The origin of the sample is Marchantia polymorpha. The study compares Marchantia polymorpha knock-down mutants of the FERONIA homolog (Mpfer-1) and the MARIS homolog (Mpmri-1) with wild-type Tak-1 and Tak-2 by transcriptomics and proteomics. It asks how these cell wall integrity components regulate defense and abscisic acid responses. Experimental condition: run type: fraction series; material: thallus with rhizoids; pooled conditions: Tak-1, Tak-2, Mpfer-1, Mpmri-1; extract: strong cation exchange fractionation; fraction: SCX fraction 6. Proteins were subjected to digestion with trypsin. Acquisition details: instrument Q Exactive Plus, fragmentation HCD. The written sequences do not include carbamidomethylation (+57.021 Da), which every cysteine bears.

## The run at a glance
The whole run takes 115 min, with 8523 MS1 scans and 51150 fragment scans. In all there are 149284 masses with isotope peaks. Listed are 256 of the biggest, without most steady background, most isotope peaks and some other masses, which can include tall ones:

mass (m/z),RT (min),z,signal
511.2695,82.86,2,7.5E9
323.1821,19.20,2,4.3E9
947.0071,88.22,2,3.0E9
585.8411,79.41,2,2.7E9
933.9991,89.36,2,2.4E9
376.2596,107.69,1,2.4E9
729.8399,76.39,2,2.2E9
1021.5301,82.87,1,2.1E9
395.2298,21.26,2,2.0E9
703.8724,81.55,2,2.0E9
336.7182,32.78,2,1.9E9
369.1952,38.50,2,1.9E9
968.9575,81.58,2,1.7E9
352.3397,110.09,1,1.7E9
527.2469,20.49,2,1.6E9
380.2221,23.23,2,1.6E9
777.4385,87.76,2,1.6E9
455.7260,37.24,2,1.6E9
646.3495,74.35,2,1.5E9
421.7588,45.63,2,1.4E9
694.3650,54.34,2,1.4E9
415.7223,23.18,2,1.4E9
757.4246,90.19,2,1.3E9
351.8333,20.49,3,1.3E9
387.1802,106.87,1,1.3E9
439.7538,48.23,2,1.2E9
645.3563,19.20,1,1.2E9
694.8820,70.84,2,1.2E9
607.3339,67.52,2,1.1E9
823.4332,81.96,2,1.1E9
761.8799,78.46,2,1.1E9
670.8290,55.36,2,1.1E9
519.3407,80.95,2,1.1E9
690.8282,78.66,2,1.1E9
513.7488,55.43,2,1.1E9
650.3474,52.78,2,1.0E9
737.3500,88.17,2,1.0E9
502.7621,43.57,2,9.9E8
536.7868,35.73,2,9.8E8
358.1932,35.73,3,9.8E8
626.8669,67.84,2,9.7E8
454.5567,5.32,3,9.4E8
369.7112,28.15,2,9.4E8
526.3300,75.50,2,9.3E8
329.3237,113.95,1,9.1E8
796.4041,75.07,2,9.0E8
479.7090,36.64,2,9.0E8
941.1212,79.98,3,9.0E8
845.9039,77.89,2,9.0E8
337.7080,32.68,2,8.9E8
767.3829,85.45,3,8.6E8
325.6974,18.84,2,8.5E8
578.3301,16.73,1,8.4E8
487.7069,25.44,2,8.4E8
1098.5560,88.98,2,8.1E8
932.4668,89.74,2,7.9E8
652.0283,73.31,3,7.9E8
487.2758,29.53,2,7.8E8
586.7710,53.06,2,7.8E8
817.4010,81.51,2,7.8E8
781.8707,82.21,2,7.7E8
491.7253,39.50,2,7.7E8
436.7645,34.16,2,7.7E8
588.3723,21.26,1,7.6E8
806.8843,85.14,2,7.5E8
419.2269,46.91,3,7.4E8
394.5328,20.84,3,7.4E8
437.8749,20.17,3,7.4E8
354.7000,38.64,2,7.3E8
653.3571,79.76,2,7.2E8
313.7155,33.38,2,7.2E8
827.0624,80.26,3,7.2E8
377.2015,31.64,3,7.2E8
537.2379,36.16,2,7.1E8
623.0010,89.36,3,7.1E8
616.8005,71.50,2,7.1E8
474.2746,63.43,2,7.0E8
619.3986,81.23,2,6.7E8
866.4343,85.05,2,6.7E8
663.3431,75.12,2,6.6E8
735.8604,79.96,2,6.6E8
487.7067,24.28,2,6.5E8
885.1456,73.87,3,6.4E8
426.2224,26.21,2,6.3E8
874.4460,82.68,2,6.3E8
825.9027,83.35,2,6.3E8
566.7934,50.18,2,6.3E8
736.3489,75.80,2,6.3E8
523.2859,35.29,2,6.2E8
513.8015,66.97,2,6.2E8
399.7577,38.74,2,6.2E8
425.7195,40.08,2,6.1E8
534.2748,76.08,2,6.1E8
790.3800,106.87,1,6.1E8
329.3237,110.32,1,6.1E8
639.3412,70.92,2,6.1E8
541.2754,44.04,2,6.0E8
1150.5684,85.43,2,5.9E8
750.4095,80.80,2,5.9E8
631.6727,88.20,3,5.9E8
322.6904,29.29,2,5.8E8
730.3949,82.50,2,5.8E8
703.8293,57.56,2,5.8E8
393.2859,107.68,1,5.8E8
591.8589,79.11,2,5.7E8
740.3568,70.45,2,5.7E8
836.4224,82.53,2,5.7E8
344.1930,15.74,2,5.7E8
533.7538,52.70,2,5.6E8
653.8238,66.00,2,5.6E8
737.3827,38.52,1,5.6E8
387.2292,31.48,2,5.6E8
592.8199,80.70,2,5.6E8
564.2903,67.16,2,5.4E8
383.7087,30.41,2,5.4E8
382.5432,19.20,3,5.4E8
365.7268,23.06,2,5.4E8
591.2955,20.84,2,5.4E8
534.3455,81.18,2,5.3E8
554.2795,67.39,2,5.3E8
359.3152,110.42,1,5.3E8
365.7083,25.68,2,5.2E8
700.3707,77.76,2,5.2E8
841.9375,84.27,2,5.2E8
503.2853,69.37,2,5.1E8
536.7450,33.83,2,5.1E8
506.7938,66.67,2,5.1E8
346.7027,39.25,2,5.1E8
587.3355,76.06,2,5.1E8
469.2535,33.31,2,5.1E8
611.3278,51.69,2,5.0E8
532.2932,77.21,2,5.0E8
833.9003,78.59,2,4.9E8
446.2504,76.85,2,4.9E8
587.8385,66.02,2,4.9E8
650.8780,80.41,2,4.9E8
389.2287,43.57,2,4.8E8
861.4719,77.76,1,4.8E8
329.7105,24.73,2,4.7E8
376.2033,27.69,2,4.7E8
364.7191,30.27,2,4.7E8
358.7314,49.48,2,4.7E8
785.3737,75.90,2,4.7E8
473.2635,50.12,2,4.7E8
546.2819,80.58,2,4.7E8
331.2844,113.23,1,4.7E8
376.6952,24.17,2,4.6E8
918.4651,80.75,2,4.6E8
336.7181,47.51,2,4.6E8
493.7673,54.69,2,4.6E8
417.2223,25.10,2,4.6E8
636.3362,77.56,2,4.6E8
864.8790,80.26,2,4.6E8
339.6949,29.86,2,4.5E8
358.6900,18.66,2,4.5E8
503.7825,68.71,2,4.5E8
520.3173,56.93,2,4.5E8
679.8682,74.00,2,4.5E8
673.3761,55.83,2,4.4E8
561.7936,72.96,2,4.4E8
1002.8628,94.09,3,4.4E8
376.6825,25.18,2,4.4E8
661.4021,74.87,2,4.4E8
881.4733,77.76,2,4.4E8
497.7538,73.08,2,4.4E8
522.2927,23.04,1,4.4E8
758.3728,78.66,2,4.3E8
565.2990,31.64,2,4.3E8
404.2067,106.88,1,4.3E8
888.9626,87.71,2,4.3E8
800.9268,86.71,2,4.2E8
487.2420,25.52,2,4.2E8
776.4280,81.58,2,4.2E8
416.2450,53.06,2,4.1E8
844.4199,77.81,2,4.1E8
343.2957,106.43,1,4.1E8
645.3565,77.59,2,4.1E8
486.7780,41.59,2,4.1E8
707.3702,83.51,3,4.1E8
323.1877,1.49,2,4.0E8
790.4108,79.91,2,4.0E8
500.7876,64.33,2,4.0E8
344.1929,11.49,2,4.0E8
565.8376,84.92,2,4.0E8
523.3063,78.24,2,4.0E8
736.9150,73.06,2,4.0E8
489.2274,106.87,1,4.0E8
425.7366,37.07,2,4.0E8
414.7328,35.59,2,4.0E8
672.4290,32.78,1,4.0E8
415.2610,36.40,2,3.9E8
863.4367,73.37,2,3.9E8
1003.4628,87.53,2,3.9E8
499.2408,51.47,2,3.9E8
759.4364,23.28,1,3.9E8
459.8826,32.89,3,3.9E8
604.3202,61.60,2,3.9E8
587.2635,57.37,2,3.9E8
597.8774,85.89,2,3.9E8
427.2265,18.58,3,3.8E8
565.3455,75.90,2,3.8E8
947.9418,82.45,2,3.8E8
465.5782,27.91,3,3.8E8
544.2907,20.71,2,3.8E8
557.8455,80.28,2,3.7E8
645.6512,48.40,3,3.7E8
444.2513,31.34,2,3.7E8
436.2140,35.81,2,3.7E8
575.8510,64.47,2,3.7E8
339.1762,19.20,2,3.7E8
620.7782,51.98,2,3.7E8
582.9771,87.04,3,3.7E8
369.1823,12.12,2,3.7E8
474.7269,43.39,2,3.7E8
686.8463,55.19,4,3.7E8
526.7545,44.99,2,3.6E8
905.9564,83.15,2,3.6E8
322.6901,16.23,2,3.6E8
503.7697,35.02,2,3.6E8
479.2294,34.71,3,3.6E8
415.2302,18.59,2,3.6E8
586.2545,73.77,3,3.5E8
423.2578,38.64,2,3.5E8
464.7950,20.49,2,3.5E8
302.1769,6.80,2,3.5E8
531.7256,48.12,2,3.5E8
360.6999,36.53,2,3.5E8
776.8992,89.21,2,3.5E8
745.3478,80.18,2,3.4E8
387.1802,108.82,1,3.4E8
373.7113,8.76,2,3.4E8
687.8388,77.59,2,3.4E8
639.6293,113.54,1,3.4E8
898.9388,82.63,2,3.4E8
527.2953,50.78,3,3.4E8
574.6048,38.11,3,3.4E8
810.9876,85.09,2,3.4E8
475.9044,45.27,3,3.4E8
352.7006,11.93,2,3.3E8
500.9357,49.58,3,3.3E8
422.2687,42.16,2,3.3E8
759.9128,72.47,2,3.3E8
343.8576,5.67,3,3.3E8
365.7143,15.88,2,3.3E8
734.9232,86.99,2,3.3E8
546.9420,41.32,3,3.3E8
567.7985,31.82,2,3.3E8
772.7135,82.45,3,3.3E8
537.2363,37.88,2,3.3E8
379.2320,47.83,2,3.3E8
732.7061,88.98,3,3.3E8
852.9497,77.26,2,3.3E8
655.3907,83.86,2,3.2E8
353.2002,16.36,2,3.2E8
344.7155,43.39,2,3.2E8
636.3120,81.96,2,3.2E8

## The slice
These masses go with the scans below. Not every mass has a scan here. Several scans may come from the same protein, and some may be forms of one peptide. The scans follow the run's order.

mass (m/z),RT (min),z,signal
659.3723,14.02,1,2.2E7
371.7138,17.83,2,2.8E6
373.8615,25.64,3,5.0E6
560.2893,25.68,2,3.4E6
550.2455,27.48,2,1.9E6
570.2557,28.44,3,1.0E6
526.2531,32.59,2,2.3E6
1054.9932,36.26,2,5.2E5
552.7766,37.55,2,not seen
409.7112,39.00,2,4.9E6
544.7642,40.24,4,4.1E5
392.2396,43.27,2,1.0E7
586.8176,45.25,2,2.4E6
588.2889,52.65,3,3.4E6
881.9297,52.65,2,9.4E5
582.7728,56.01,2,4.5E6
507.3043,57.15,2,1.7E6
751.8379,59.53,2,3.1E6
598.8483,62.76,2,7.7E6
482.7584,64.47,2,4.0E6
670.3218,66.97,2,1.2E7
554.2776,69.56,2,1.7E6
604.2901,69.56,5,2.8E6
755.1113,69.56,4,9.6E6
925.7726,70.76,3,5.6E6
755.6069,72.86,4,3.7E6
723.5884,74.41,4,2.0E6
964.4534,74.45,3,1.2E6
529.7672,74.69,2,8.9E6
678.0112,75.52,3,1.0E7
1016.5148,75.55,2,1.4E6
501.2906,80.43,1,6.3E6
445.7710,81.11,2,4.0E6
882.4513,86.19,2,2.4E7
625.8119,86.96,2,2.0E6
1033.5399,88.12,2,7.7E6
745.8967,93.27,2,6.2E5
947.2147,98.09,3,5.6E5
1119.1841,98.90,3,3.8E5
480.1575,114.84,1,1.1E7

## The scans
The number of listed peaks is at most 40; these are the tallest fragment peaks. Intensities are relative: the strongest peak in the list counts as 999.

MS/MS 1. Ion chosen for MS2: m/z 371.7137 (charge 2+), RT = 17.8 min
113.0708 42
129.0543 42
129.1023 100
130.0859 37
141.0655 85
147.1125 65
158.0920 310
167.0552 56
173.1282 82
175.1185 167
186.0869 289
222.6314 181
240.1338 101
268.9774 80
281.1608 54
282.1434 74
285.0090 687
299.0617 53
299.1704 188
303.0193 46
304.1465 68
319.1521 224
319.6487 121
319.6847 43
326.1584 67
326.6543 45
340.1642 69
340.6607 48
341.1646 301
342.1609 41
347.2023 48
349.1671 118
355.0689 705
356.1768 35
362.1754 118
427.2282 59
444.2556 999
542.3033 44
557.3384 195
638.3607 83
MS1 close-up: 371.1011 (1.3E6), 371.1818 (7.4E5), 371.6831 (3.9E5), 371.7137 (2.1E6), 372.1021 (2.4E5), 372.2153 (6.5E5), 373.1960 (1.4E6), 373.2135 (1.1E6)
Proposed peptides:
- NALPATR (95%)
Matched peaks: y4 (444.26), a2 (158.09), b2 (186.09), y5 (557.34), b3 (299.17), y4^2 (222.63), y1 (175.12), b3-NH3 (282.14), y4-NH3 (427.23), b3-H2O (281.16), y3 (347.20)

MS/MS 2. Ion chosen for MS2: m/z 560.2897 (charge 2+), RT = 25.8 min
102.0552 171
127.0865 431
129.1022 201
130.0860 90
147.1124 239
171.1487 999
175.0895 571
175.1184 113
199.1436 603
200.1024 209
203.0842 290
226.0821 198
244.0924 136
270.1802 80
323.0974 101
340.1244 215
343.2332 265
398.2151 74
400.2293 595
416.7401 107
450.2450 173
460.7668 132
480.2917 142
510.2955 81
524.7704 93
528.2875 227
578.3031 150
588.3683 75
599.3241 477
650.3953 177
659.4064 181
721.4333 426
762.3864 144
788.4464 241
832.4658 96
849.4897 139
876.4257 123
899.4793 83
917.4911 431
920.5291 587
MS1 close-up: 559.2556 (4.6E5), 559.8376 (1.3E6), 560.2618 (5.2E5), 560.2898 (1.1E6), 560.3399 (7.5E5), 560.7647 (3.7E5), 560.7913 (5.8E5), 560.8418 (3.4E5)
Proposed peptides:
- AMEEAEALKK (99%)
Matched peaks: a2 (175.09), y8 (917.49), b2 (203.08), y7 (788.45), y1 (147.11), y1-H2O (129.10), y6 (659.41), y8-H2O^2 (450.25), immonium E (102.06), y9^2 (524.77), y1-NH3 (130.09), y8-H2O (899.48), y5 (588.37)
Apparently also in the isolation window: VVAQAAVHPVK (2+, m/z 559.84): b2 (199.14), b3 (270.18), y3 (343.23), y4 (480.29), y6 (650.40), y7 (721.43), y8 (849.49), y9 (920.53)

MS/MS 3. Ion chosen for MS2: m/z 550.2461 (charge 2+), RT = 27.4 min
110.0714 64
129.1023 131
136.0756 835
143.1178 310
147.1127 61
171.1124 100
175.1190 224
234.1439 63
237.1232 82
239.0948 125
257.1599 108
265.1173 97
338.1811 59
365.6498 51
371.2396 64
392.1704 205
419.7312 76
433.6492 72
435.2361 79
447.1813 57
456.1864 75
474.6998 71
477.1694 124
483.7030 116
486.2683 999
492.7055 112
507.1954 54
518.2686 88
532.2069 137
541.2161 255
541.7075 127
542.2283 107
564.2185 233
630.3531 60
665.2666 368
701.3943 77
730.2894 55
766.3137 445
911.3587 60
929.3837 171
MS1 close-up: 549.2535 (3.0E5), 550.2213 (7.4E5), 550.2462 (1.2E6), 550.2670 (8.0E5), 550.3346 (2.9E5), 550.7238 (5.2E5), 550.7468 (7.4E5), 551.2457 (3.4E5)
Proposed peptides:
- GLYTTGDGCR (99%)
Matched peaks: immonium Y (136.08), y7 (766.31), y6 (665.27), a2 (143.12), y5 (564.22), y1 (175.12), y3 (392.17), y8 (929.38), b2 (171.11), internal YT (265.12), internal YT-CO (237.12), y8-H2O^2 (456.19), y8-H2O (911.36), y4 (507.20)

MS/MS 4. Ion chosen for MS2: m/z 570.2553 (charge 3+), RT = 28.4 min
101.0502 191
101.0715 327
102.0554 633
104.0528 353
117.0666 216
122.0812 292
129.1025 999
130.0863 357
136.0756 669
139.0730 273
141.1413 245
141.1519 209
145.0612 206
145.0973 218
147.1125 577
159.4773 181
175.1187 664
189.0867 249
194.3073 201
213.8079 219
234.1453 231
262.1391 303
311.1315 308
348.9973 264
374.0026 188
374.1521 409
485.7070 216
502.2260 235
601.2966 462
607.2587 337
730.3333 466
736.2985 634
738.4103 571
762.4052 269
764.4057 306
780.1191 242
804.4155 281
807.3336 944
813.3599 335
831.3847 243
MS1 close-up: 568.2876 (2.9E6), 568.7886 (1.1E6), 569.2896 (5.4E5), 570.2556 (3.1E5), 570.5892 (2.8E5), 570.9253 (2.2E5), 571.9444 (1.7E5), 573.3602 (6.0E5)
Proposed peptides:
- SREEVETAAEDESEK (99%)
Matched peaks: y1-H2O (129.10), y7 (807.33), y6 (736.30), immonium E (102.06), y1 (147.11), b6 (730.33), b5 (601.30), y1-NH3 (130.09), y5 (607.26), b7-H2O (813.36), b7 (831.38), b4 (502.23)

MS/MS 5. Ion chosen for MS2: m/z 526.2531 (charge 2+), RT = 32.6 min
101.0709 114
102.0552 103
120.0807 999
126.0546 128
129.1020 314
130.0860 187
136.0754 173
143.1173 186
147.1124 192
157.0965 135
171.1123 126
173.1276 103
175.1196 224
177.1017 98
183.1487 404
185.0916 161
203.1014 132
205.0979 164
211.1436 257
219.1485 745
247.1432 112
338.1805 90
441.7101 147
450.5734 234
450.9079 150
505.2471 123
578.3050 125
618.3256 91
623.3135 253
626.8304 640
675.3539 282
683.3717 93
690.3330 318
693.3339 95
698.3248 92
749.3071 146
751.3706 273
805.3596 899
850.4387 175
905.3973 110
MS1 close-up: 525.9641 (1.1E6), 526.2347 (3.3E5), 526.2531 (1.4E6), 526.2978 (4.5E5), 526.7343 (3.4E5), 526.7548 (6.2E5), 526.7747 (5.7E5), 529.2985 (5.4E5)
Proposed peptides:
- FVDGQVCAR (99%)
Matched peaks: immonium F (120.08), y7 (805.36), a2 (219.15), y6 (690.33), y1 (175.12), immonium Q (101.07), b2 (247.14)

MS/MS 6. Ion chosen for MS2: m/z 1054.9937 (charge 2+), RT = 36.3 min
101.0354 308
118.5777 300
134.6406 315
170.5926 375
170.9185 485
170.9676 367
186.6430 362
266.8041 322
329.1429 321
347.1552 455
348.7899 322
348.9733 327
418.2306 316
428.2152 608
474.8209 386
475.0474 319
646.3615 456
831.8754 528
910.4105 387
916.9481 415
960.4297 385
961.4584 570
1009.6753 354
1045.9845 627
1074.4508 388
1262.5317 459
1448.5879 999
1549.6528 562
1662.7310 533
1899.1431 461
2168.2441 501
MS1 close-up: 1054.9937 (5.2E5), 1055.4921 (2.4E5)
Proposed peptides:
- TSTGVLTGEGEDEGEAGNTKR at M+1 (90%)
Matched peaks: y14 (1448.59), precursor-NH3^2 (1045.98), b5-H2O (428.22), y9 (961.46), y15 (1549.65), y16 (1662.73), y16^2 (831.88), y12 (1262.53), y6 (646.36), b4 (347.16), y19^2 (960.43), b4-H2O (329.14)

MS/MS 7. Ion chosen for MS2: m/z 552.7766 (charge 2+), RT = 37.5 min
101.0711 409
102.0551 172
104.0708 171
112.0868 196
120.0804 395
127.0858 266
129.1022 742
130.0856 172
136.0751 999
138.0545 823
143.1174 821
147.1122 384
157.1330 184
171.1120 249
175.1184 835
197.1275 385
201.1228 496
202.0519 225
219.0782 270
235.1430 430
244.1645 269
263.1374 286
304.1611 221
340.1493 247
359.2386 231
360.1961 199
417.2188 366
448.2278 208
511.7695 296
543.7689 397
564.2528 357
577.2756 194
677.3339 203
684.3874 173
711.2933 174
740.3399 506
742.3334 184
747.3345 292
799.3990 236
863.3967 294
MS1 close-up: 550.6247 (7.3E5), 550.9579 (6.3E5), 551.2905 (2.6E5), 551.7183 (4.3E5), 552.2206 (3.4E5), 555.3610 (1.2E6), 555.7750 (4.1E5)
Proposed peptides:
- QLDALM(ox)GANR (95%)
Matched peaks: y1 (175.12), a1 (101.07), precursor-H2O^2 (543.77), y4 (417.22), y5 (564.25), y8 (863.40), b3-NH3 (340.15), y8-CH4SO (799.40), y6 (677.33), y3 (360.20), immonium R-NH3 (112.09)

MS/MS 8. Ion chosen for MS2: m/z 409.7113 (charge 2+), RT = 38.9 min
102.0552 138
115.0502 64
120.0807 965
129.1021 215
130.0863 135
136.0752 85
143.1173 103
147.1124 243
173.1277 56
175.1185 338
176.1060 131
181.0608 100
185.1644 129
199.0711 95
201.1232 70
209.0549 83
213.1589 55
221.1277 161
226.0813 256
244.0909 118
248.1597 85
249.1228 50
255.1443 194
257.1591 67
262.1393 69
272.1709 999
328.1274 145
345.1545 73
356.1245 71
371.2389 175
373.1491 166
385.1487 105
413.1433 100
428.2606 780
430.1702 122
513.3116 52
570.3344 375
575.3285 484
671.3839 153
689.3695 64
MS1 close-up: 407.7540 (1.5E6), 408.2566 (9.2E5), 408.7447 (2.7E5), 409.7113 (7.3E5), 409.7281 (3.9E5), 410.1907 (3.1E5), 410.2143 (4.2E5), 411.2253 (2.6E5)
Proposed peptides:
- ENFGVPR (99%)
Matched peaks: y2 (272.17), immonium F (120.08), y4 (428.26), y5 (575.33), y1 (175.12), b2-H2O (226.08), y2-NH3 (255.14), y3 (371.24), b3-H2O (373.15), a1 (102.06), b4-H2O (430.17), b2 (244.09), y6 (689.37)

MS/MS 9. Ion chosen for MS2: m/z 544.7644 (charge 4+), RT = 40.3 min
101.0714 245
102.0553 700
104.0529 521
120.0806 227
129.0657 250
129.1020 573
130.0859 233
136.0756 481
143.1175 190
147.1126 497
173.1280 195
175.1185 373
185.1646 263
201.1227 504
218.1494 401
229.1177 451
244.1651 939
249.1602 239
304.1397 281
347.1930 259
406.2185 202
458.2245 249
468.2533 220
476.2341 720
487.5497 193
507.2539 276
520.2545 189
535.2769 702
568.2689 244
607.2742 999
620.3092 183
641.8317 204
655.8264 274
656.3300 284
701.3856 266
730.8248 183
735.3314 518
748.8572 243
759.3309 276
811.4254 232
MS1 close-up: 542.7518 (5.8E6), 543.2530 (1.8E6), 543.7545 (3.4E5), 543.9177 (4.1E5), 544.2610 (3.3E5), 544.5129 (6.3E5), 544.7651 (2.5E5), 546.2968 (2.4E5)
Proposed peptides:
- VEDKEKPNEIGAEGAMEEAK at M+2 (99%)
Matched peaks: y5 (607.27), y4 (476.23), immonium E (102.06), y1-H2O (129.10), immonium M (104.05), y7 (735.33), a2 (201.12), y1 (147.11), b2 (229.12), y2 (218.15), b12^2 isotope (656.33), y5^2 (304.14), b12^2 (655.83), y3 (347.19), internal GA (129.07), y4-H2O (458.22), internal GA-CO (101.07), y16^3 (568.27), b14^2 (748.86), y1-NH3 (130.09), b11^2 (620.31)

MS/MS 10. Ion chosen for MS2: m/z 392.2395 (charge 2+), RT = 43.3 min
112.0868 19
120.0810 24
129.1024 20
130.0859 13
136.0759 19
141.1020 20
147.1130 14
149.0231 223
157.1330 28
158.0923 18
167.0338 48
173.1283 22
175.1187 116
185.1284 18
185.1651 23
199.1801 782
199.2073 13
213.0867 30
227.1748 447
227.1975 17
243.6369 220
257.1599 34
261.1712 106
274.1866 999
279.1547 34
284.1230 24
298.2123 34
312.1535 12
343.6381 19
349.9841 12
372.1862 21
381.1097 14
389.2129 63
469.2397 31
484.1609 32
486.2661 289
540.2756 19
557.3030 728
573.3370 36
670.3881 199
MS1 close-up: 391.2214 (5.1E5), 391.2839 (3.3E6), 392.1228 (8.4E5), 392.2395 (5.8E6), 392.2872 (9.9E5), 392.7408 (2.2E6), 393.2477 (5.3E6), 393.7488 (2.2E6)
Proposed peptides:
- LLAPDVR (99%)
Matched peaks: y2 (274.19), a2 (199.18), y5 (557.30), b2 (227.17), y4 (486.27), y4^2 (243.64), y6 (670.39), y1 (175.12), y3 (389.21), y2-NH3 (257.16), y5^2 (279.15), b3 (298.21), y4-NH3 (469.24), internal PD (213.09), internal LA-CO (157.13), internal APD (284.12), y3-NH3 (372.19), immonium R-NH3 (112.09), y5-NH3 (540.28), y1-NH3 (158.09), internal LA (185.13), internal PDV (312.15)

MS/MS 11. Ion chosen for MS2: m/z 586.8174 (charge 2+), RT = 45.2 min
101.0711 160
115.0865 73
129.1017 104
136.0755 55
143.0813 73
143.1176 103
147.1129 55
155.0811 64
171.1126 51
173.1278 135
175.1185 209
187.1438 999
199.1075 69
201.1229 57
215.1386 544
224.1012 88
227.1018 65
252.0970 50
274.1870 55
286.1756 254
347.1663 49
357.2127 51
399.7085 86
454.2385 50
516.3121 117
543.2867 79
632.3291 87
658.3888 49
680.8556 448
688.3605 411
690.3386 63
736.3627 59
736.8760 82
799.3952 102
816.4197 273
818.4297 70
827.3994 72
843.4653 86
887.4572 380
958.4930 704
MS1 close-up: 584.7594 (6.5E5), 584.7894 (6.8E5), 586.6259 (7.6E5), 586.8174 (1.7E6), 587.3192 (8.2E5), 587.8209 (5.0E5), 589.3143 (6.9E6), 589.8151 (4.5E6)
Proposed peptides:
- TLAAQGDEIVR (99%)
Matched peaks: a2 (187.14), y9 (958.49), b2 (215.14), y6 (688.36), y8 (887.46), y7 (816.42), b3 (286.18), y1 (175.12), immonium Q (101.07), y4 (516.31), y7-NH3 (799.40), y7-H2O^2 (399.71), internal AA-CO (115.09), internal AA (143.08), y2 (274.19), b4 (357.21)

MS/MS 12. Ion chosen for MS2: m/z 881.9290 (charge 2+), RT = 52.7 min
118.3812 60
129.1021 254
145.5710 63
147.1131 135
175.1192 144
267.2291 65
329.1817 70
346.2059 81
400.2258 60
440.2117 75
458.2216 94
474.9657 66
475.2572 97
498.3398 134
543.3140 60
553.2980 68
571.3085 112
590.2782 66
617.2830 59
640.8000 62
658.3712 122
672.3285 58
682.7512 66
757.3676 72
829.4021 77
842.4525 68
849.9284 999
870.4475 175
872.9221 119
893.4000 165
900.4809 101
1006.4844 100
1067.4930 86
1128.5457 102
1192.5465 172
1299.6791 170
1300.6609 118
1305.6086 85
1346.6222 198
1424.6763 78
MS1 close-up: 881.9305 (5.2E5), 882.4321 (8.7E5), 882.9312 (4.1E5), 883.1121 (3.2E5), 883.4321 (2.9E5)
Proposed peptides:
- KAEELGELGM(ox)VDEAQK (99%)
Matched peaks: precursor-CH4SO^2 (849.93), y1-H2O (129.10), b8 (870.45), y11 (1192.55), y8 (893.40), y1 (147.11), precursor-H2O^2 (872.92), b5 (571.31), y11-CH4SO (1128.55), y9 (1006.48), y4 (475.26), b4 (458.22), y3 (346.21), b14-CH4SO (1424.68), y8-CH4SO (829.40), b4-H2O (440.21), b7 (757.37), b3 (329.18), b5-H2O (553.30), y5 (590.28), a5 (543.31), y6-NH3 (672.33)

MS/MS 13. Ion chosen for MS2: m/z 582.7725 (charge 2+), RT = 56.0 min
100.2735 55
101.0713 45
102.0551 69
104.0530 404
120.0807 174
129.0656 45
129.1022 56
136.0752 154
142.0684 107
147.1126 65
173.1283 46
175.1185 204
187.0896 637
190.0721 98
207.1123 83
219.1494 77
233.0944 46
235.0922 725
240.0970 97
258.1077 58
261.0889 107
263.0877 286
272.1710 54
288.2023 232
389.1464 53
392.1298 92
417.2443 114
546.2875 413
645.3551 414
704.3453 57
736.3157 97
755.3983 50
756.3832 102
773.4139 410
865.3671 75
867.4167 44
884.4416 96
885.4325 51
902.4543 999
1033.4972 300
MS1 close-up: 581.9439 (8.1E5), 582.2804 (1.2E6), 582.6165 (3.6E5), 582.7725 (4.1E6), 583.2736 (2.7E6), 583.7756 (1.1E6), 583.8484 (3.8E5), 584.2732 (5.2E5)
Proposed peptides:
- MMEQVEELR (99%)
Matched peaks: y7 (902.45), a2 (235.09), y5 (645.36), y4 (546.29), y6 (773.41), immonium M (104.05), y8 (1033.50), b2 (263.09), y2 (288.20), y1 (175.12), y3 (417.24), internal ME (261.09), y6-NH3 (756.38), internal EQ-H2O (240.10), y7-H2O (884.44), b3 (392.13), immonium E (102.06), internal EQ (258.11), internal MEQ (389.15), y7-NH3 (885.43), y6-H2O (755.40), internal ME-CO (233.09), immonium Q (101.07)

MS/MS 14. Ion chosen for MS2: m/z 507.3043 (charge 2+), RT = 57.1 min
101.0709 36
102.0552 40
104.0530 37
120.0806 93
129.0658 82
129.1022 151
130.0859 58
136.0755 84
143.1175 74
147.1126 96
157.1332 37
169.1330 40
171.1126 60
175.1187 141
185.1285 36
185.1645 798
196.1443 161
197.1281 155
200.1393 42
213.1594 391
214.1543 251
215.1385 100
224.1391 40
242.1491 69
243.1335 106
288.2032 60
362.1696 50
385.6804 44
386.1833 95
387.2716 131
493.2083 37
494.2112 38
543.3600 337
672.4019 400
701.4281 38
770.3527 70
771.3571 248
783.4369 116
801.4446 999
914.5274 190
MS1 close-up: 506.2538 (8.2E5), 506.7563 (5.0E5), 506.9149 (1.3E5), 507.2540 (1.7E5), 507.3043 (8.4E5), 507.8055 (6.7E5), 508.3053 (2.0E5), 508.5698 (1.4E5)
Proposed peptides:
- VLEEGVVLR (99%)
Matched peaks: y7 (801.44), a2 (185.16), y6 (672.40), b2 (213.16), y5 (543.36), y8 (914.53), y1 (175.12), y3 (387.27), y7-H2O (783.44), internal LE (243.13), internal LE-CO (215.14), y2 (288.20), immonium E (102.06)

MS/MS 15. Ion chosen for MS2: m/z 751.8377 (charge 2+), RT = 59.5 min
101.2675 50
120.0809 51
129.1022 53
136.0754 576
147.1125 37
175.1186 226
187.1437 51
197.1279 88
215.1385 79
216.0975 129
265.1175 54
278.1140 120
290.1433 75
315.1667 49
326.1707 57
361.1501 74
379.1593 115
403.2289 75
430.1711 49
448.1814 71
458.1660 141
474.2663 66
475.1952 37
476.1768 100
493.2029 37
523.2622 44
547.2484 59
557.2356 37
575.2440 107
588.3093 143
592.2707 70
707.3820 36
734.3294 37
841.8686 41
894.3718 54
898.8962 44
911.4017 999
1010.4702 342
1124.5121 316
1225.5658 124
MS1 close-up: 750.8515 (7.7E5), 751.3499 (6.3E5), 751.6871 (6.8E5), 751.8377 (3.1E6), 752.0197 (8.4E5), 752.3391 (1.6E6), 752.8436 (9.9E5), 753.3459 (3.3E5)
Proposed peptides:
- GGYTNVCYNALDR (99%)
Matched peaks: y7 (911.40), immonium Y (136.08), y8 (1010.47), y9 (1124.51), y1 (175.12), y5 (588.31), internal TN (216.10), y10 (1225.57), b3 (278.11), b4 (379.16), b6-NH3 (575.24), b5-NH3 (476.18), y3 (403.23), y2 (290.14), b4-H2O (361.15), b6 (592.27), y4 (474.27), internal YT (265.12), y7-NH3 (894.37), internal TNV (315.17), b5 (493.20), b5-H2O (475.20)

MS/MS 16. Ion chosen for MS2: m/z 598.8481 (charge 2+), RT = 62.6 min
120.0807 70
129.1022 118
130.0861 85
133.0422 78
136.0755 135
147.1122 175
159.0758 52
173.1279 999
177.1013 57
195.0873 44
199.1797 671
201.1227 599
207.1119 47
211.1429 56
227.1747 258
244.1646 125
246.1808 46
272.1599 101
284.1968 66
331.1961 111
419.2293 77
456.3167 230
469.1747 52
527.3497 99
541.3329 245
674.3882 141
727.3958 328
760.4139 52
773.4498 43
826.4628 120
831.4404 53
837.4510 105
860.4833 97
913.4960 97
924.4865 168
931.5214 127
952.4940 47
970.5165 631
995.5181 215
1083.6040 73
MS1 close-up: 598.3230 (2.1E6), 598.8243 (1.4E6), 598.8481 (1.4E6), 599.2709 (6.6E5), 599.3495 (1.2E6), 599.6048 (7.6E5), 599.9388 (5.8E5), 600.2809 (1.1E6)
Proposed peptides:
- LLGSVGEPISPK (99%)
Matched peaks: a2 (199.18), y10 (970.52), y7 (727.40), b2 (227.17), y5 (541.33), y1 (147.11), y2 (244.16), y8 (826.46), y1-H2O (129.10), y3 (331.20), y9 (913.50), y1-NH3 (130.09), y11 (1083.60), b3 (284.20), internal PI (211.14)
Apparently also in the isolation window: SLASYM(ox)APLVK (2+, m/z 598.32): b2 (201.12), y2 (246.18), b3 (272.16), y4 (456.32), y5 (527.35), y6 (674.39), y7 (837.45), y8 (924.49), y9 (995.52)

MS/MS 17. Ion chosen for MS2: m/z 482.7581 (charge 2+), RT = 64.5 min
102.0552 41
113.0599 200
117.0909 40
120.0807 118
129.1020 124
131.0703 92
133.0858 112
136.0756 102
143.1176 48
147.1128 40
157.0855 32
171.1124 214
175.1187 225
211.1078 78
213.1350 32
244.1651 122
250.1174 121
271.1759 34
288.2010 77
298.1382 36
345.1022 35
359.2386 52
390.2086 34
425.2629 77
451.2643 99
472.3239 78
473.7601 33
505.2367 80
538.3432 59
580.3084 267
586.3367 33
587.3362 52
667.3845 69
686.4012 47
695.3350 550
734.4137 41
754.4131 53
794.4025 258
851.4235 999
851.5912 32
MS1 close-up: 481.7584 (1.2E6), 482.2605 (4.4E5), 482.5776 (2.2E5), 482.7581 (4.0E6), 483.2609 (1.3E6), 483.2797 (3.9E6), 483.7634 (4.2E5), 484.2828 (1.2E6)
Proposed peptides:
- IGVDEYLR (99%)
Matched peaks: y7 (851.42), y5 (695.34), y4 (580.31), y6 (794.40), y1 (175.12), b2 (171.11), immonium Y (136.08), y3 (451.26), y2 (288.20), a2 (143.12), immonium E (102.06), y2-NH3 (271.18)

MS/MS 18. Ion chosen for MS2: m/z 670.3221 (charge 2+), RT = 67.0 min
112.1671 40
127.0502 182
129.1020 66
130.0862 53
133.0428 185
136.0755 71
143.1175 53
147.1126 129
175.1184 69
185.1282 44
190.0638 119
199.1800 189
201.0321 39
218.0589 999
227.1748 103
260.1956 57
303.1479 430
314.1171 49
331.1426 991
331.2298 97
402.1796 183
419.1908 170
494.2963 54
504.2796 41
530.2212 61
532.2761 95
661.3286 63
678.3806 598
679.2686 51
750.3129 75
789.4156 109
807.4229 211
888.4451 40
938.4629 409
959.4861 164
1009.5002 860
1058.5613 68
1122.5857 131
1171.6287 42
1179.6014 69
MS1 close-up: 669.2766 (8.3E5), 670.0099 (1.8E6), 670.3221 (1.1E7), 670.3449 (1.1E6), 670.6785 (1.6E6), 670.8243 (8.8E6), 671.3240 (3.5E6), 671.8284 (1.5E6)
Proposed peptides:
- CGIAMEPSYAIK (99%)
Matched peaks: b2 (218.06), b3 (331.14), y9 (1009.50), y6 (678.38), a3 (303.15), y8 (938.46), y7 (807.42), a1 (133.04), b4 (402.18), internal PSYA (419.19), y10 (1122.59), y1 (147.11), a2 (190.06), y7-H2O (789.42), y3 (331.23), internal PSYAI (532.28), immonium Y (136.08), y11 (1179.60), y1-H2O (129.10), y2 (260.20), y4 (494.30), y1-NH3 (130.09), internal IA (185.13)

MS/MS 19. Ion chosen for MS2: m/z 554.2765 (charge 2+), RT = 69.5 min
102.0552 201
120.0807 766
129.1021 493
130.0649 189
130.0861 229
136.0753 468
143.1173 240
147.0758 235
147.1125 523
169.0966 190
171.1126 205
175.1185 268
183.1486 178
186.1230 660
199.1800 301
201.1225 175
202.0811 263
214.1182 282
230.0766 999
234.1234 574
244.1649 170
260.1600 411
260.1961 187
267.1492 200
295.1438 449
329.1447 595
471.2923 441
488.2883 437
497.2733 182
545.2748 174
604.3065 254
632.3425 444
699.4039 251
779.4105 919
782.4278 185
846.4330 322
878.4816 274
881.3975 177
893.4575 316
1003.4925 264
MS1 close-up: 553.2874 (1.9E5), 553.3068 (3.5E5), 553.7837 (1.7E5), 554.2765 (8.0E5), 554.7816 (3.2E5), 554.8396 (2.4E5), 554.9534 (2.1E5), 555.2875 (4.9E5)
Proposed peptides:
- NDVFGSPMLK (99%)
Matched peaks: b2 (230.08), y7 (779.41), immonium F (120.08), b3 (329.14), y1 (147.11), y1-H2O (129.10), y6 (632.34), y4 (488.29), y8 (878.48), a2 (202.08), y1-NH3 (130.09), y2 (260.20), precursor-H2O^2 (545.27)

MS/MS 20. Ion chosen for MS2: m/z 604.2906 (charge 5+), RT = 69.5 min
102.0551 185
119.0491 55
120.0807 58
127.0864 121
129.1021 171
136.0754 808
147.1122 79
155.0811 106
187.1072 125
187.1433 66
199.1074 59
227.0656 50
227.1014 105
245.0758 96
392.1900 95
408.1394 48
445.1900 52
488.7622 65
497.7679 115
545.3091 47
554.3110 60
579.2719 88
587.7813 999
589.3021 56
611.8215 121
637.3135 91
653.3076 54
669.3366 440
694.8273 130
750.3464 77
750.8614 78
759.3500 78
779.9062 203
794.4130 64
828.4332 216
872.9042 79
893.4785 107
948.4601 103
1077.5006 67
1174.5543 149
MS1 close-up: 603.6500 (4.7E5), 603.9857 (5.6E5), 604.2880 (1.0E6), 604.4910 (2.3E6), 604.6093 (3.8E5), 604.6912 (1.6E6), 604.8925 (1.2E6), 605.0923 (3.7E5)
Proposed peptides:
- DKLNSHVVTIDDYEDVPENSEDDLKK (99%)
Matched peaks: y10^2 (587.78), immonium Y (136.08), b12^2 (669.34), immonium E (102.06), y1-H2O (129.10), y10 (1174.55), y12^2 (694.83), b11^2 (611.82), b9^2 (497.77), b8 (893.48), b2-NH3 (227.10), y8 (948.46), internal ED (245.08), y10^3 (392.19), y11^2 (637.31), y10-NH3^2 (579.27), b15^2 (872.90), y1 (147.11), y13^2 (759.35), b13^2 (750.86), y13-H2O^2 (750.35), y9 (1077.50), b9-H2O^2 (488.76), b7 (794.41), b10^2 (554.31), internal TIDD (445.19), internal ED-H2O (227.07), internal DYE (408.14), b10-H2O^2 (545.31)

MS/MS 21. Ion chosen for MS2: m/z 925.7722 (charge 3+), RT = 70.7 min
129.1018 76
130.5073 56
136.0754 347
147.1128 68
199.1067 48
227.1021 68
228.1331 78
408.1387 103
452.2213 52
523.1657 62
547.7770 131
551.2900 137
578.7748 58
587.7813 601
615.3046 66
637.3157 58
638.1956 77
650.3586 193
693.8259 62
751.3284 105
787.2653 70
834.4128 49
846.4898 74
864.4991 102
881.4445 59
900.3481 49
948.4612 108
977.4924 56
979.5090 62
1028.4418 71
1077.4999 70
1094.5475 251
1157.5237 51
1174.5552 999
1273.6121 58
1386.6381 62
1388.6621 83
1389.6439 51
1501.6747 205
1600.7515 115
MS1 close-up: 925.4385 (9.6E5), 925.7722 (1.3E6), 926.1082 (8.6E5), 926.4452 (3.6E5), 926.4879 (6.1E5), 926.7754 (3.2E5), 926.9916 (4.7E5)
Proposed peptides:
- LNSHVVTIDDYEDVPENSEDDLKK at M+1 (99%)
Matched peaks: y10 (1174.56), y10^2 (587.78), immonium Y (136.08), b10 (1094.55), b13 (1501.67), b6 (650.36), b5 (551.29), b10^2 (547.78), b14 (1600.75), y8 (948.46), internal DYE (408.14), b8 (864.50), y12 (1388.66), b2 (228.13), y1-H2O (129.10), b8-H2O (846.49), y9 (1077.50), internal PE (227.10), y1 (147.11), internal DDYE (523.17), b12^2 (693.83), b9 (979.51), b12 (1386.64), y11^2 (637.32), y10-H2O^2 (578.77), y11 (1273.61), b4 (452.22), y10-NH3 (1157.52), y7 (834.41), internal PE-CO (199.11)

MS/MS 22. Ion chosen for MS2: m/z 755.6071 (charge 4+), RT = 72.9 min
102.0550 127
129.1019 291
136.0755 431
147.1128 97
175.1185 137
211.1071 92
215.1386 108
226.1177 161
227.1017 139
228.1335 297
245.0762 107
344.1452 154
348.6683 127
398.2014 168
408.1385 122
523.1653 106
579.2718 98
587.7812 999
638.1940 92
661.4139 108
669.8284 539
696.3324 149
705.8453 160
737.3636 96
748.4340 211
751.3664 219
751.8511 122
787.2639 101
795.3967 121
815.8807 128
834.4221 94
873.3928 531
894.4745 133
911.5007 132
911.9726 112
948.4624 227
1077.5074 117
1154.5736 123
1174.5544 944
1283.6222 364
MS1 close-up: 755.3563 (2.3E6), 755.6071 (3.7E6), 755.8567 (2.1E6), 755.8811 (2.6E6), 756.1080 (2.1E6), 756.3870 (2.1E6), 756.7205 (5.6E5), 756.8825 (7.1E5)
Proposed peptides:
- DKLN(deam)SHVVTIDDYEDVPENSEDDLKK at M+1 (90%)
Matched peaks: y10^2 (587.78), y10 (1174.55), b12^2 (669.83), b15^2 (873.39), immonium Y (136.08), y1-H2O (129.10), y8 (948.46), b13^2 (751.37), b7^2 (398.20), b2-H2O (226.12), internal IDD (344.15), b6 (696.33), b2-NH3 (227.10), b8 (894.47), b14^2 (815.88), immonium E (102.06), b6^2 (348.67), internal DYE (408.14), b7 (795.40), y9 (1077.51), internal TI (215.14), internal ED (245.08), internal DDYE (523.17), y10-NH3^2 (579.27), y1 (147.11), y7 (834.42)

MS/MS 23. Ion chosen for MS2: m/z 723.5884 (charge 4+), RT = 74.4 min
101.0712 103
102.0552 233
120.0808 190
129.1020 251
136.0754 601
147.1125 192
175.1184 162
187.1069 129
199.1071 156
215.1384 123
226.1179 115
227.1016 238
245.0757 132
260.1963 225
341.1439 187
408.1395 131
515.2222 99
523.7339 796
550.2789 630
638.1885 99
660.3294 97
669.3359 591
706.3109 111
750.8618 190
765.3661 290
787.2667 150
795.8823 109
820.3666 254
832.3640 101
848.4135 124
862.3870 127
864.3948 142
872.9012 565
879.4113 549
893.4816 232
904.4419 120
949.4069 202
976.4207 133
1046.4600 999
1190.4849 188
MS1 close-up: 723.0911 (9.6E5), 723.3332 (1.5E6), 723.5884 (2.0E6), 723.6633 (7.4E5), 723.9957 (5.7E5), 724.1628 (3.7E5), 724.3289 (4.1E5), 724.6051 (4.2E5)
Proposed peptides:
- DKLNSHVVTIDDYEDVPENSEDDLK at M+2 (90%)
Matched peaks: y9 (1046.46), y9^2 (523.73), immonium Y (136.08), b12^2 (669.34), b15^2 (872.90), y7 (820.37), y1-H2O (129.10), b2-NH3 (227.10), immonium E (102.06), b8 (893.48), y2 (260.20), y8 (949.41), y1 (147.11), b13^2 (750.86), internal PEN (341.14), b15-NH3^2 (864.39), internal ED (245.08), internal DYE (408.14), internal TI (215.14), b2-H2O (226.12), y9-NH3^2 (515.22), b12-H2O^2 (660.33)

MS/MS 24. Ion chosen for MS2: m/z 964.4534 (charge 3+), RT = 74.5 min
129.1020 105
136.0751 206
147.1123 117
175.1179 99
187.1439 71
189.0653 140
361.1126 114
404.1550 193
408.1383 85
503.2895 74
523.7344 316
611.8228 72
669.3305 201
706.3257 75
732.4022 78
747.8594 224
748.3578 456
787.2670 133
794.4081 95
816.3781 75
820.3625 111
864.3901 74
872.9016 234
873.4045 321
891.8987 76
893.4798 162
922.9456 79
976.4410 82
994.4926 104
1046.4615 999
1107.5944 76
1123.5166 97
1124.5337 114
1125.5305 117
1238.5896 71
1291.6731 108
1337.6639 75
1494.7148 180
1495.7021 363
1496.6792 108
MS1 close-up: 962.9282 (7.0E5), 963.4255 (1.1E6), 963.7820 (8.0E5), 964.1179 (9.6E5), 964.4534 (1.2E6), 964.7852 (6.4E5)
Proposed peptides:
- DKLNSHVVTIDDYEDVPENSEDDLK at M+2 (90%)
Matched peaks: y9 (1046.46), b15^2 isotope (873.40), y9^2 (523.73), b15^2 (872.90), immonium Y (136.08), b12^2 (669.33), b8 (893.48), y1 (147.11), y7 (820.36), y1-H2O (129.10), b7 (794.41), internal DYE (408.14), y6 (706.33), b12 (1337.66), b15-NH3^2 (864.39), b11^2 (611.82)

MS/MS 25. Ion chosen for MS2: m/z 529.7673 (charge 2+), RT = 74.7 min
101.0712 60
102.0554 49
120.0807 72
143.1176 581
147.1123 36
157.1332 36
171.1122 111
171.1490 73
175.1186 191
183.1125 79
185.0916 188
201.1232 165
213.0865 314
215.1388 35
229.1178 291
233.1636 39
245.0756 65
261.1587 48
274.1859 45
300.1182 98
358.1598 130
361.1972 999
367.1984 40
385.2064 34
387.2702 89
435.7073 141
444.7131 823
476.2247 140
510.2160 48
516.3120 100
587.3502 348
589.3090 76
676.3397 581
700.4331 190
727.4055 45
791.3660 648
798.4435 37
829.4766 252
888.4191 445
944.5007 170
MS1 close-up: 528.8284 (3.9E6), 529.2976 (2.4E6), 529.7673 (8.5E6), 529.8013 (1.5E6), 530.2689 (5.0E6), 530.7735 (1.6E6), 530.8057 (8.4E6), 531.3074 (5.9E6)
Proposed peptides:
- GLPDSIDWR (99%)
Matched peaks: y2 (361.20), y7^2 (444.71), y6 (791.37), y5 (676.34), a2 (143.12), y7 (888.42), internal PD (213.09), internal ID (229.12), y1 (175.12), internal PD-CO (185.09), internal SI (201.12), y7-H2O^2 (435.71), y3 (476.22), b2 (171.11), internal PDS (300.12), internal SI-H2O (183.11), y4 (589.31)

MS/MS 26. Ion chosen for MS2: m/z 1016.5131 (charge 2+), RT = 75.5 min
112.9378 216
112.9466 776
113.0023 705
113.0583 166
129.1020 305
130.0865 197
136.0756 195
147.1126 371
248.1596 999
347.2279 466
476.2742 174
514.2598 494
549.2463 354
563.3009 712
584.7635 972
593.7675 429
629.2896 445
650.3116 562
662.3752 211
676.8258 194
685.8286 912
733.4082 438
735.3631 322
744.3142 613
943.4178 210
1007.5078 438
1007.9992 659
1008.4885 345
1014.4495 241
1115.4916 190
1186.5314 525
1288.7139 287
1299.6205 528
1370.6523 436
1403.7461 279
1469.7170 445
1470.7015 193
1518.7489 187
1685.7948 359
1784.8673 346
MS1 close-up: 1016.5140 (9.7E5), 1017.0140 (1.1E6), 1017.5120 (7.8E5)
Proposed peptides:
- RLEDDDAGAATAIAVSEVTK (99%)
Matched peaks: y2 (248.16), b12-H2O^2 (584.76), b14^2 (685.83), y5 (563.30), precursor-NH3^2 (1008.00), b6 (744.31), b13^2 (650.31), b13 (1299.62), b12 (1186.53), b4 (514.26), y3 (347.23), b5 (629.29), b15 (1469.72), precursor-H2O^2 (1007.51), y7 (733.41), b14 (1370.65), b12^2 (593.77), y1 (147.11), b17 (1685.79), b11-H2O^2 (549.25), b18 (1784.87), b15^2 (735.36), y1-H2O (129.10), y14 (1288.71), y15 (1403.75), b10 (1014.45), y6 (662.38), b9 (943.42), y1-NH3 (130.09), b14-H2O^2 (676.83), b11 (1115.49), y16 (1518.75), y4 (476.27)

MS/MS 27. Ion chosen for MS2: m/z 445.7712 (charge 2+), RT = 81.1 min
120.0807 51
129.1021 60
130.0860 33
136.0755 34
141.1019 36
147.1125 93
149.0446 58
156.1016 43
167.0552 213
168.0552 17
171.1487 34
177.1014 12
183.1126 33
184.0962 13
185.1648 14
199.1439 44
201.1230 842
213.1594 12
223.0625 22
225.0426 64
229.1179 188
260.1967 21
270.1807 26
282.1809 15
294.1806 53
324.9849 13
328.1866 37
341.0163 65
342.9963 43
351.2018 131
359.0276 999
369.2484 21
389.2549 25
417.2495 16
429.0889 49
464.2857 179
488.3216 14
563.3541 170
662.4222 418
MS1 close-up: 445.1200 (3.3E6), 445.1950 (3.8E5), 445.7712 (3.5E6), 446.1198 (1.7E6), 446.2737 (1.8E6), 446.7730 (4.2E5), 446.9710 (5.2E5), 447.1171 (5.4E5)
Proposed peptides:
- DIVVLGFK (99%)
Matched peaks: a2 (201.12), y6 (662.42), b2 (229.12), y4 (464.29), y5 (563.35), y3 (351.20), y1 (147.11), y1-H2O (129.10), y2 (294.18), immonium F (120.08), internal VV (199.14), b3 (328.19), internal VV-CO (171.15), y1-NH3 (130.09), internal VLG (270.18), internal VVLG (369.25), internal VLGF (417.25), y5^2 (282.18), internal IV-CO (185.16), internal IV (213.16)

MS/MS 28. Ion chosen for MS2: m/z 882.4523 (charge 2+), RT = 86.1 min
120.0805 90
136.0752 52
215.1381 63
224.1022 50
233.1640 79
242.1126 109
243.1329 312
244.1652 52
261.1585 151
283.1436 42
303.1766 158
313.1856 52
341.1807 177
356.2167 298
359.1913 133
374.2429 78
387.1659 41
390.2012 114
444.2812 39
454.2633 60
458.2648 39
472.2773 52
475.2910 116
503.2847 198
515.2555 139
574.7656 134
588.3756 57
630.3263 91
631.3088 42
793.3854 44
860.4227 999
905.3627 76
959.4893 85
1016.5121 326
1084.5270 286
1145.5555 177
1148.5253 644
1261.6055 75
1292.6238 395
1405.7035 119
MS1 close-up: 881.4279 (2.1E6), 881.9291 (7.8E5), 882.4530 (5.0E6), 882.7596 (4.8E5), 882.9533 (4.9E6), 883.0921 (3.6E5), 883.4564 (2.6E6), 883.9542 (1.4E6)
Proposed peptides:
- ATSVIFEGVPTFPDAGR (99%)
Matched peaks: y8 (860.42), y12 (1292.62), y10 (1016.51), b4-H2O (341.18), y11 (1145.56), y3 (303.18), internal IF (261.16), y5 (515.26), b4 (359.19), y13 (1405.70), internal IFE (390.20), b3-H2O (242.11), immonium F (120.08), y9 (959.49), internal IF-CO (233.16), b5-H2O (454.26), b5 (472.28), a5 (444.28)

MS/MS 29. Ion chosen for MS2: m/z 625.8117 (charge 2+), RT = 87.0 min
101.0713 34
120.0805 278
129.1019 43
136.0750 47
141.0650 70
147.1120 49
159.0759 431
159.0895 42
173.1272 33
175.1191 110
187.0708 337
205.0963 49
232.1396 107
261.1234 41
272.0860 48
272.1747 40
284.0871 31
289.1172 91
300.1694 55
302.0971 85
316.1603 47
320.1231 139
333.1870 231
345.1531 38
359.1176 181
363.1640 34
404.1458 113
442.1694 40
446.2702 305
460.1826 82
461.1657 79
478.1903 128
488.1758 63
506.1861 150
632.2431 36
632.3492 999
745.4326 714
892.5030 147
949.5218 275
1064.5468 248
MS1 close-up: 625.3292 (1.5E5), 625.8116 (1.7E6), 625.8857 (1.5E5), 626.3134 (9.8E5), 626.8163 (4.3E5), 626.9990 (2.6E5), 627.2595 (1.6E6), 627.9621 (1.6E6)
Proposed peptides:
- DADGFIWITGR (99%)
Matched peaks: y5 (632.35), y6 (745.43), a2 (159.08), b2 (187.07), y4 (446.27), immonium F (120.08), y8 (949.52), y9 (1064.55), y3 (333.19), b4 (359.12), b5 (506.19), y7 (892.50), internal DGF (320.12), a5 (478.19), y1 (175.12), y2 (232.14), b3 (302.10), b5-H2O (488.18), internal IW (300.17), internal GF (205.10), y3-NH3 (316.16), immonium W (159.09), internal IW-CO (272.17), b3-H2O (284.09)

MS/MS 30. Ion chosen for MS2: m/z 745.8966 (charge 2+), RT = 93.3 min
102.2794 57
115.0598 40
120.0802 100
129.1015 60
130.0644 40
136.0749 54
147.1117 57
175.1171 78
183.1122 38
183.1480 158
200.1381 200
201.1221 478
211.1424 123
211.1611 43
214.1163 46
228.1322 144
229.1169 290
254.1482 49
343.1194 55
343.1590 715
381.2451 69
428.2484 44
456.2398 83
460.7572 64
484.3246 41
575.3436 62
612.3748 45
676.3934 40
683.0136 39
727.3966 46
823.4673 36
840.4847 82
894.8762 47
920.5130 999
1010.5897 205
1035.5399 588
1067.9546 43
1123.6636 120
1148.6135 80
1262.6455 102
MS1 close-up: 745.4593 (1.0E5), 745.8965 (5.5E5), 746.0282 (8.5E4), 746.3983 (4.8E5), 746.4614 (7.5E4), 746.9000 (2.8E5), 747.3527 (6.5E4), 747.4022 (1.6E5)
Proposed peptides:
- DINIDPFTSLSLR (99%)
Matched peaks: y8 (920.51), b3 (343.16), y9 (1035.54), a2 (201.12), b2 (229.12), internal IN-CO (200.14), internal IN (228.13), y11 (1262.65), immonium F (120.08), b4 (456.24), y10 (1148.61), y1 (175.12), y8^2 (460.76), y5 (575.34), a4 (428.25), y6 (676.39), y7 (823.47)
Apparently also in the isolation window: GVPILGIIDQPVLR (2+, m/z 745.46): b3 (254.15), y5 (612.37), y7 (840.48), y9 (1010.59)

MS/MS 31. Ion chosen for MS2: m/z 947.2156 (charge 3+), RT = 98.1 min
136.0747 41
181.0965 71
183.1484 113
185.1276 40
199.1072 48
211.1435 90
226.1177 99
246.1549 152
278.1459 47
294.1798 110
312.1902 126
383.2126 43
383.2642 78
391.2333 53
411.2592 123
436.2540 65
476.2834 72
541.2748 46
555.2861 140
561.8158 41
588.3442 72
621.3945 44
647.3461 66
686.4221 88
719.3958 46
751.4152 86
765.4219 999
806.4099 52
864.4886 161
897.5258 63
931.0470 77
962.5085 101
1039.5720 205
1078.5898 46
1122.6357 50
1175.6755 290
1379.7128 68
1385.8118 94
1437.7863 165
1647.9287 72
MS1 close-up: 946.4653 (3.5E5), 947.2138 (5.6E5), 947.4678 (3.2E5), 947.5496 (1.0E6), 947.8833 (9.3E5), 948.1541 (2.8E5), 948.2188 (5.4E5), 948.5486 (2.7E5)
Proposed peptides:
- ALMPQPLPNPPPLAP(ox)LPTLVPLPPDAR at M+1 (55%)
- ALMPQPLP(ox)NPPPLAPLPTLVPLPPDAR at M+1 (10%)
- ALMPQPLPNPPP(ox)LAPLPTLVPLPPDAR at M+1 (10%)
- ALMPQPLPNP(ox)PPLAPLPTLVPLPPDAR at M+1 (5%)
The fragments leave the site open.
Matched peaks (best match): y7 (765.42), y11 (1175.68), b14 (1437.79), y8 (864.49), y2 (246.15), y5 (555.29), internal LPT (312.19), internal LAP(ox)L (411.26), internal PL-CO (183.15), internal LPT-H2O (294.18), b9 (962.51), internal PQ (226.12), internal PL (211.14), b7 (751.42), y11^2 (588.34), internal PPPLA (476.28), y3^2 (181.10), internal PQPLPN (647.35), internal PQPL (436.25), internal PT (199.11), y5^2 (278.15), b5 (541.27), internal PTLVPL (621.39), y7^2 (383.21), b2 (185.13)

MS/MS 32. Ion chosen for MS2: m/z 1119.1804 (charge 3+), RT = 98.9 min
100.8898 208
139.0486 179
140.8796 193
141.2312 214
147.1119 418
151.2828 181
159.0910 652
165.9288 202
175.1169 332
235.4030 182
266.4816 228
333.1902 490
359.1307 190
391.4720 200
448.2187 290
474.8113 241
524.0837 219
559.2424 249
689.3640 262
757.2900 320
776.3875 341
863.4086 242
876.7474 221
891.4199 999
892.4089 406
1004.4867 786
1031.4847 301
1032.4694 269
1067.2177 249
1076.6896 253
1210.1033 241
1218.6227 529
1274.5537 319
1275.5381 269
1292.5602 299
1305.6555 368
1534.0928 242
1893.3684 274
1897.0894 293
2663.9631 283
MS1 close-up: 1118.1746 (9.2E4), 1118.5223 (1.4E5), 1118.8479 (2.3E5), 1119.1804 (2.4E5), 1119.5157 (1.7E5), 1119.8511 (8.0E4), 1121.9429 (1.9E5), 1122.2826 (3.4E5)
Proposed peptides: unassigned

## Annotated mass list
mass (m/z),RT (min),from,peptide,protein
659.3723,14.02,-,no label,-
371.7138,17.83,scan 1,NALPATR,NADH:ubiquinone reductase (non-electrogenic) (A0A176WFG8)
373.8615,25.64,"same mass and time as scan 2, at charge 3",AMEEAEALKK,LUC7 related protein (A0A176WNV6)
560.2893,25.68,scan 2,AMEEAEALKK,LUC7 related protein (A0A176WNV6)
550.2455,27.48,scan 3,GLYTTGDGCR,Acetyl-coenzyme A synthetase (A0A176VK83)
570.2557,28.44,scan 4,SREEVETAAEDESEK,Pseudouridine synthase I TruA alpha/beta domain-containing protein (A0A176VP40)
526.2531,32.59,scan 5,FVDGQVCAR,Pseudouridine synthase I TruA alpha/beta domain-containing protein (A0A176VP40)
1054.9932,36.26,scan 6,TSTGVLTGEGEDEGEAGNTKR at M+1,Pseudouridine synthase I TruA alpha/beta domain-containing protein (A0A176VP40)
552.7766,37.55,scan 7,QLDALM(ox)GANR,LUC7 related protein (A0A176WNV6)
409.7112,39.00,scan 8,ENFGVPR,Pseudouridine synthase I TruA alpha/beta domain-containing protein (A0A176VP40)
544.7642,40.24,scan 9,VEDKEKPNEIGAEGAMEEAK at M+2,Pseudouridine synthase I TruA alpha/beta domain-containing protein (A0A176VP40)
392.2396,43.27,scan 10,LLAPDVR,LUC7 related protein (A0A176WNV6)
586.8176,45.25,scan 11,TLAAQGDEIVR,Acetyl-coenzyme A synthetase (A0A176VK83)
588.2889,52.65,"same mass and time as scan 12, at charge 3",KAEELGELGM(ox)VDEAQK,LUC7 related protein (A0A176WNV6)
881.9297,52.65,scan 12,KAEELGELGM(ox)VDEAQK,LUC7 related protein (A0A176WNV6)
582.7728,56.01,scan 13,MMEQVEELR,LUC7 related protein (A0A176WNV6)
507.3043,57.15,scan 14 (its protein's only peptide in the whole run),VLEEGVVLR,3-hydroxyacyl-CoA dehydrogenase (A0AAF6BFH7) (rests on one peptide)
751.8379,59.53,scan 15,GGYTNVCYNALDR,Acetyl-coenzyme A synthetase (A0A176VK83)
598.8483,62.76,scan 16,LLGSVGEPISPK,Acetyl-coenzyme A synthetase (A0A176VK83)
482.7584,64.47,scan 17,IGVDEYLR,NADH:ubiquinone reductase (non-electrogenic) (A0A176WFG8)
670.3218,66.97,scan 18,CGIAMEPSYAIK,Granulins domain-containing protein (A0A176WIZ1)
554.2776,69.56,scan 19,NDVFGSPMLK,Granulins domain-containing protein (A0A176WIZ1)
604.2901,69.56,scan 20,DKLNSHVVTIDDYEDVPENSEDDLKK,Granulins domain-containing protein (A0A176WIZ1)
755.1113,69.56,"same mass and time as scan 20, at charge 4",DKLNSHVVTIDDYEDVPENSEDDLKK,Granulins domain-containing protein (A0A176WIZ1)
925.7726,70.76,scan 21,LNSHVVTIDDYEDVPENSEDDLKK at M+1,Granulins domain-containing protein (A0A176WIZ1)
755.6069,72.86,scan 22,DKLN(deam)SHVVTIDDYEDVPENSEDDLKK at M+1,Granulins domain-containing protein (A0A176WIZ1)
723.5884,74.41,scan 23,DKLNSHVVTIDDYEDVPENSEDDLK at M+2,Granulins domain-containing protein (A0A176WIZ1)
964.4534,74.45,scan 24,DKLNSHVVTIDDYEDVPENSEDDLK at M+2,Granulins domain-containing protein (A0A176WIZ1)
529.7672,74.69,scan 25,GLPDSIDWR,Granulins domain-containing protein (A0A176WIZ1)
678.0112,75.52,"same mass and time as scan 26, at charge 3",RLEDDDAGAATAIAVSEVTK,LUC7 related protein (A0A176WNV6)
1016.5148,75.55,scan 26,RLEDDDAGAATAIAVSEVTK,LUC7 related protein (A0A176WNV6)
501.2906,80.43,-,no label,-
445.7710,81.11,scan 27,DIVVLGFK,Pseudouridine synthase I TruA alpha/beta domain-containing protein (A0A176VP40)
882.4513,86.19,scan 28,ATSVIFEGVPTFPDAGR,Acetyl-coenzyme A synthetase (A0A176VK83)
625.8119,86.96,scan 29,DADGFIWITGR,Acetyl-coenzyme A synthetase (A0A176VK83)
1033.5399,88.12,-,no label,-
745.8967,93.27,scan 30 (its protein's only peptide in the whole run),DINIDPFTSLSLR,Alpha/beta hydrolase fold-3 domain-containing protein (A0A176VCP5) (rests on one peptide)
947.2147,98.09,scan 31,ALMPQPLPNPPPLAP(ox)LPTLVPLPPDAR at M+1 (uncertain),"LUC7 related protein (A0A176WNV6), if the peptide is right"
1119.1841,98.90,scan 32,no label,-
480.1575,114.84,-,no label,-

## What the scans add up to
- Scans 1 and 17: 2 peptides of NADH:ubiquinone reductase (non-electrogenic) (AXG93_4031s1450, A0A176WFG8). These scans cover residues 201-207 and 503-510 of its 651 residues.
- Scans 2, 7, 10, 12, 13 and 26: 6 peptides of LUC7 related protein (AXG93_1593s1140, A0A176WNV6). These scans cover residues 173-182, 270-289, 322-330, 387-412 and 426-432 of its 566 residues. Scan 31 may belong here too.
- Scans 3, 11, 15, 16, 28 and 29: 6 peptides of Acetyl-coenzyme A synthetase (AXG93_868s1380, A0A176VK83). These scans cover residues 117-129, 378-394, 416-426, 435-446, 547-556 and 558-568 of its 698 residues.
- Scans 4, 5, 6, 8, 9 and 27: 6 peptides of Pseudouridine synthase I TruA alpha/beta domain-containing protein (AXG93_221s1040, A0A176VP40). These scans cover residues 54-68, 99-119, 165-171, 214-221, 263-282 and 345-353 of its 574 residues.
- Scans 18, 19, 20, 21, 22, 23, 24 and 25: 6 peptides of Granulins domain-containing protein (AXG93_1409s1010, A0A176WIZ1). These scans cover residues 130-138, 230-255, 336-347 and 431-440 of its 470 residues.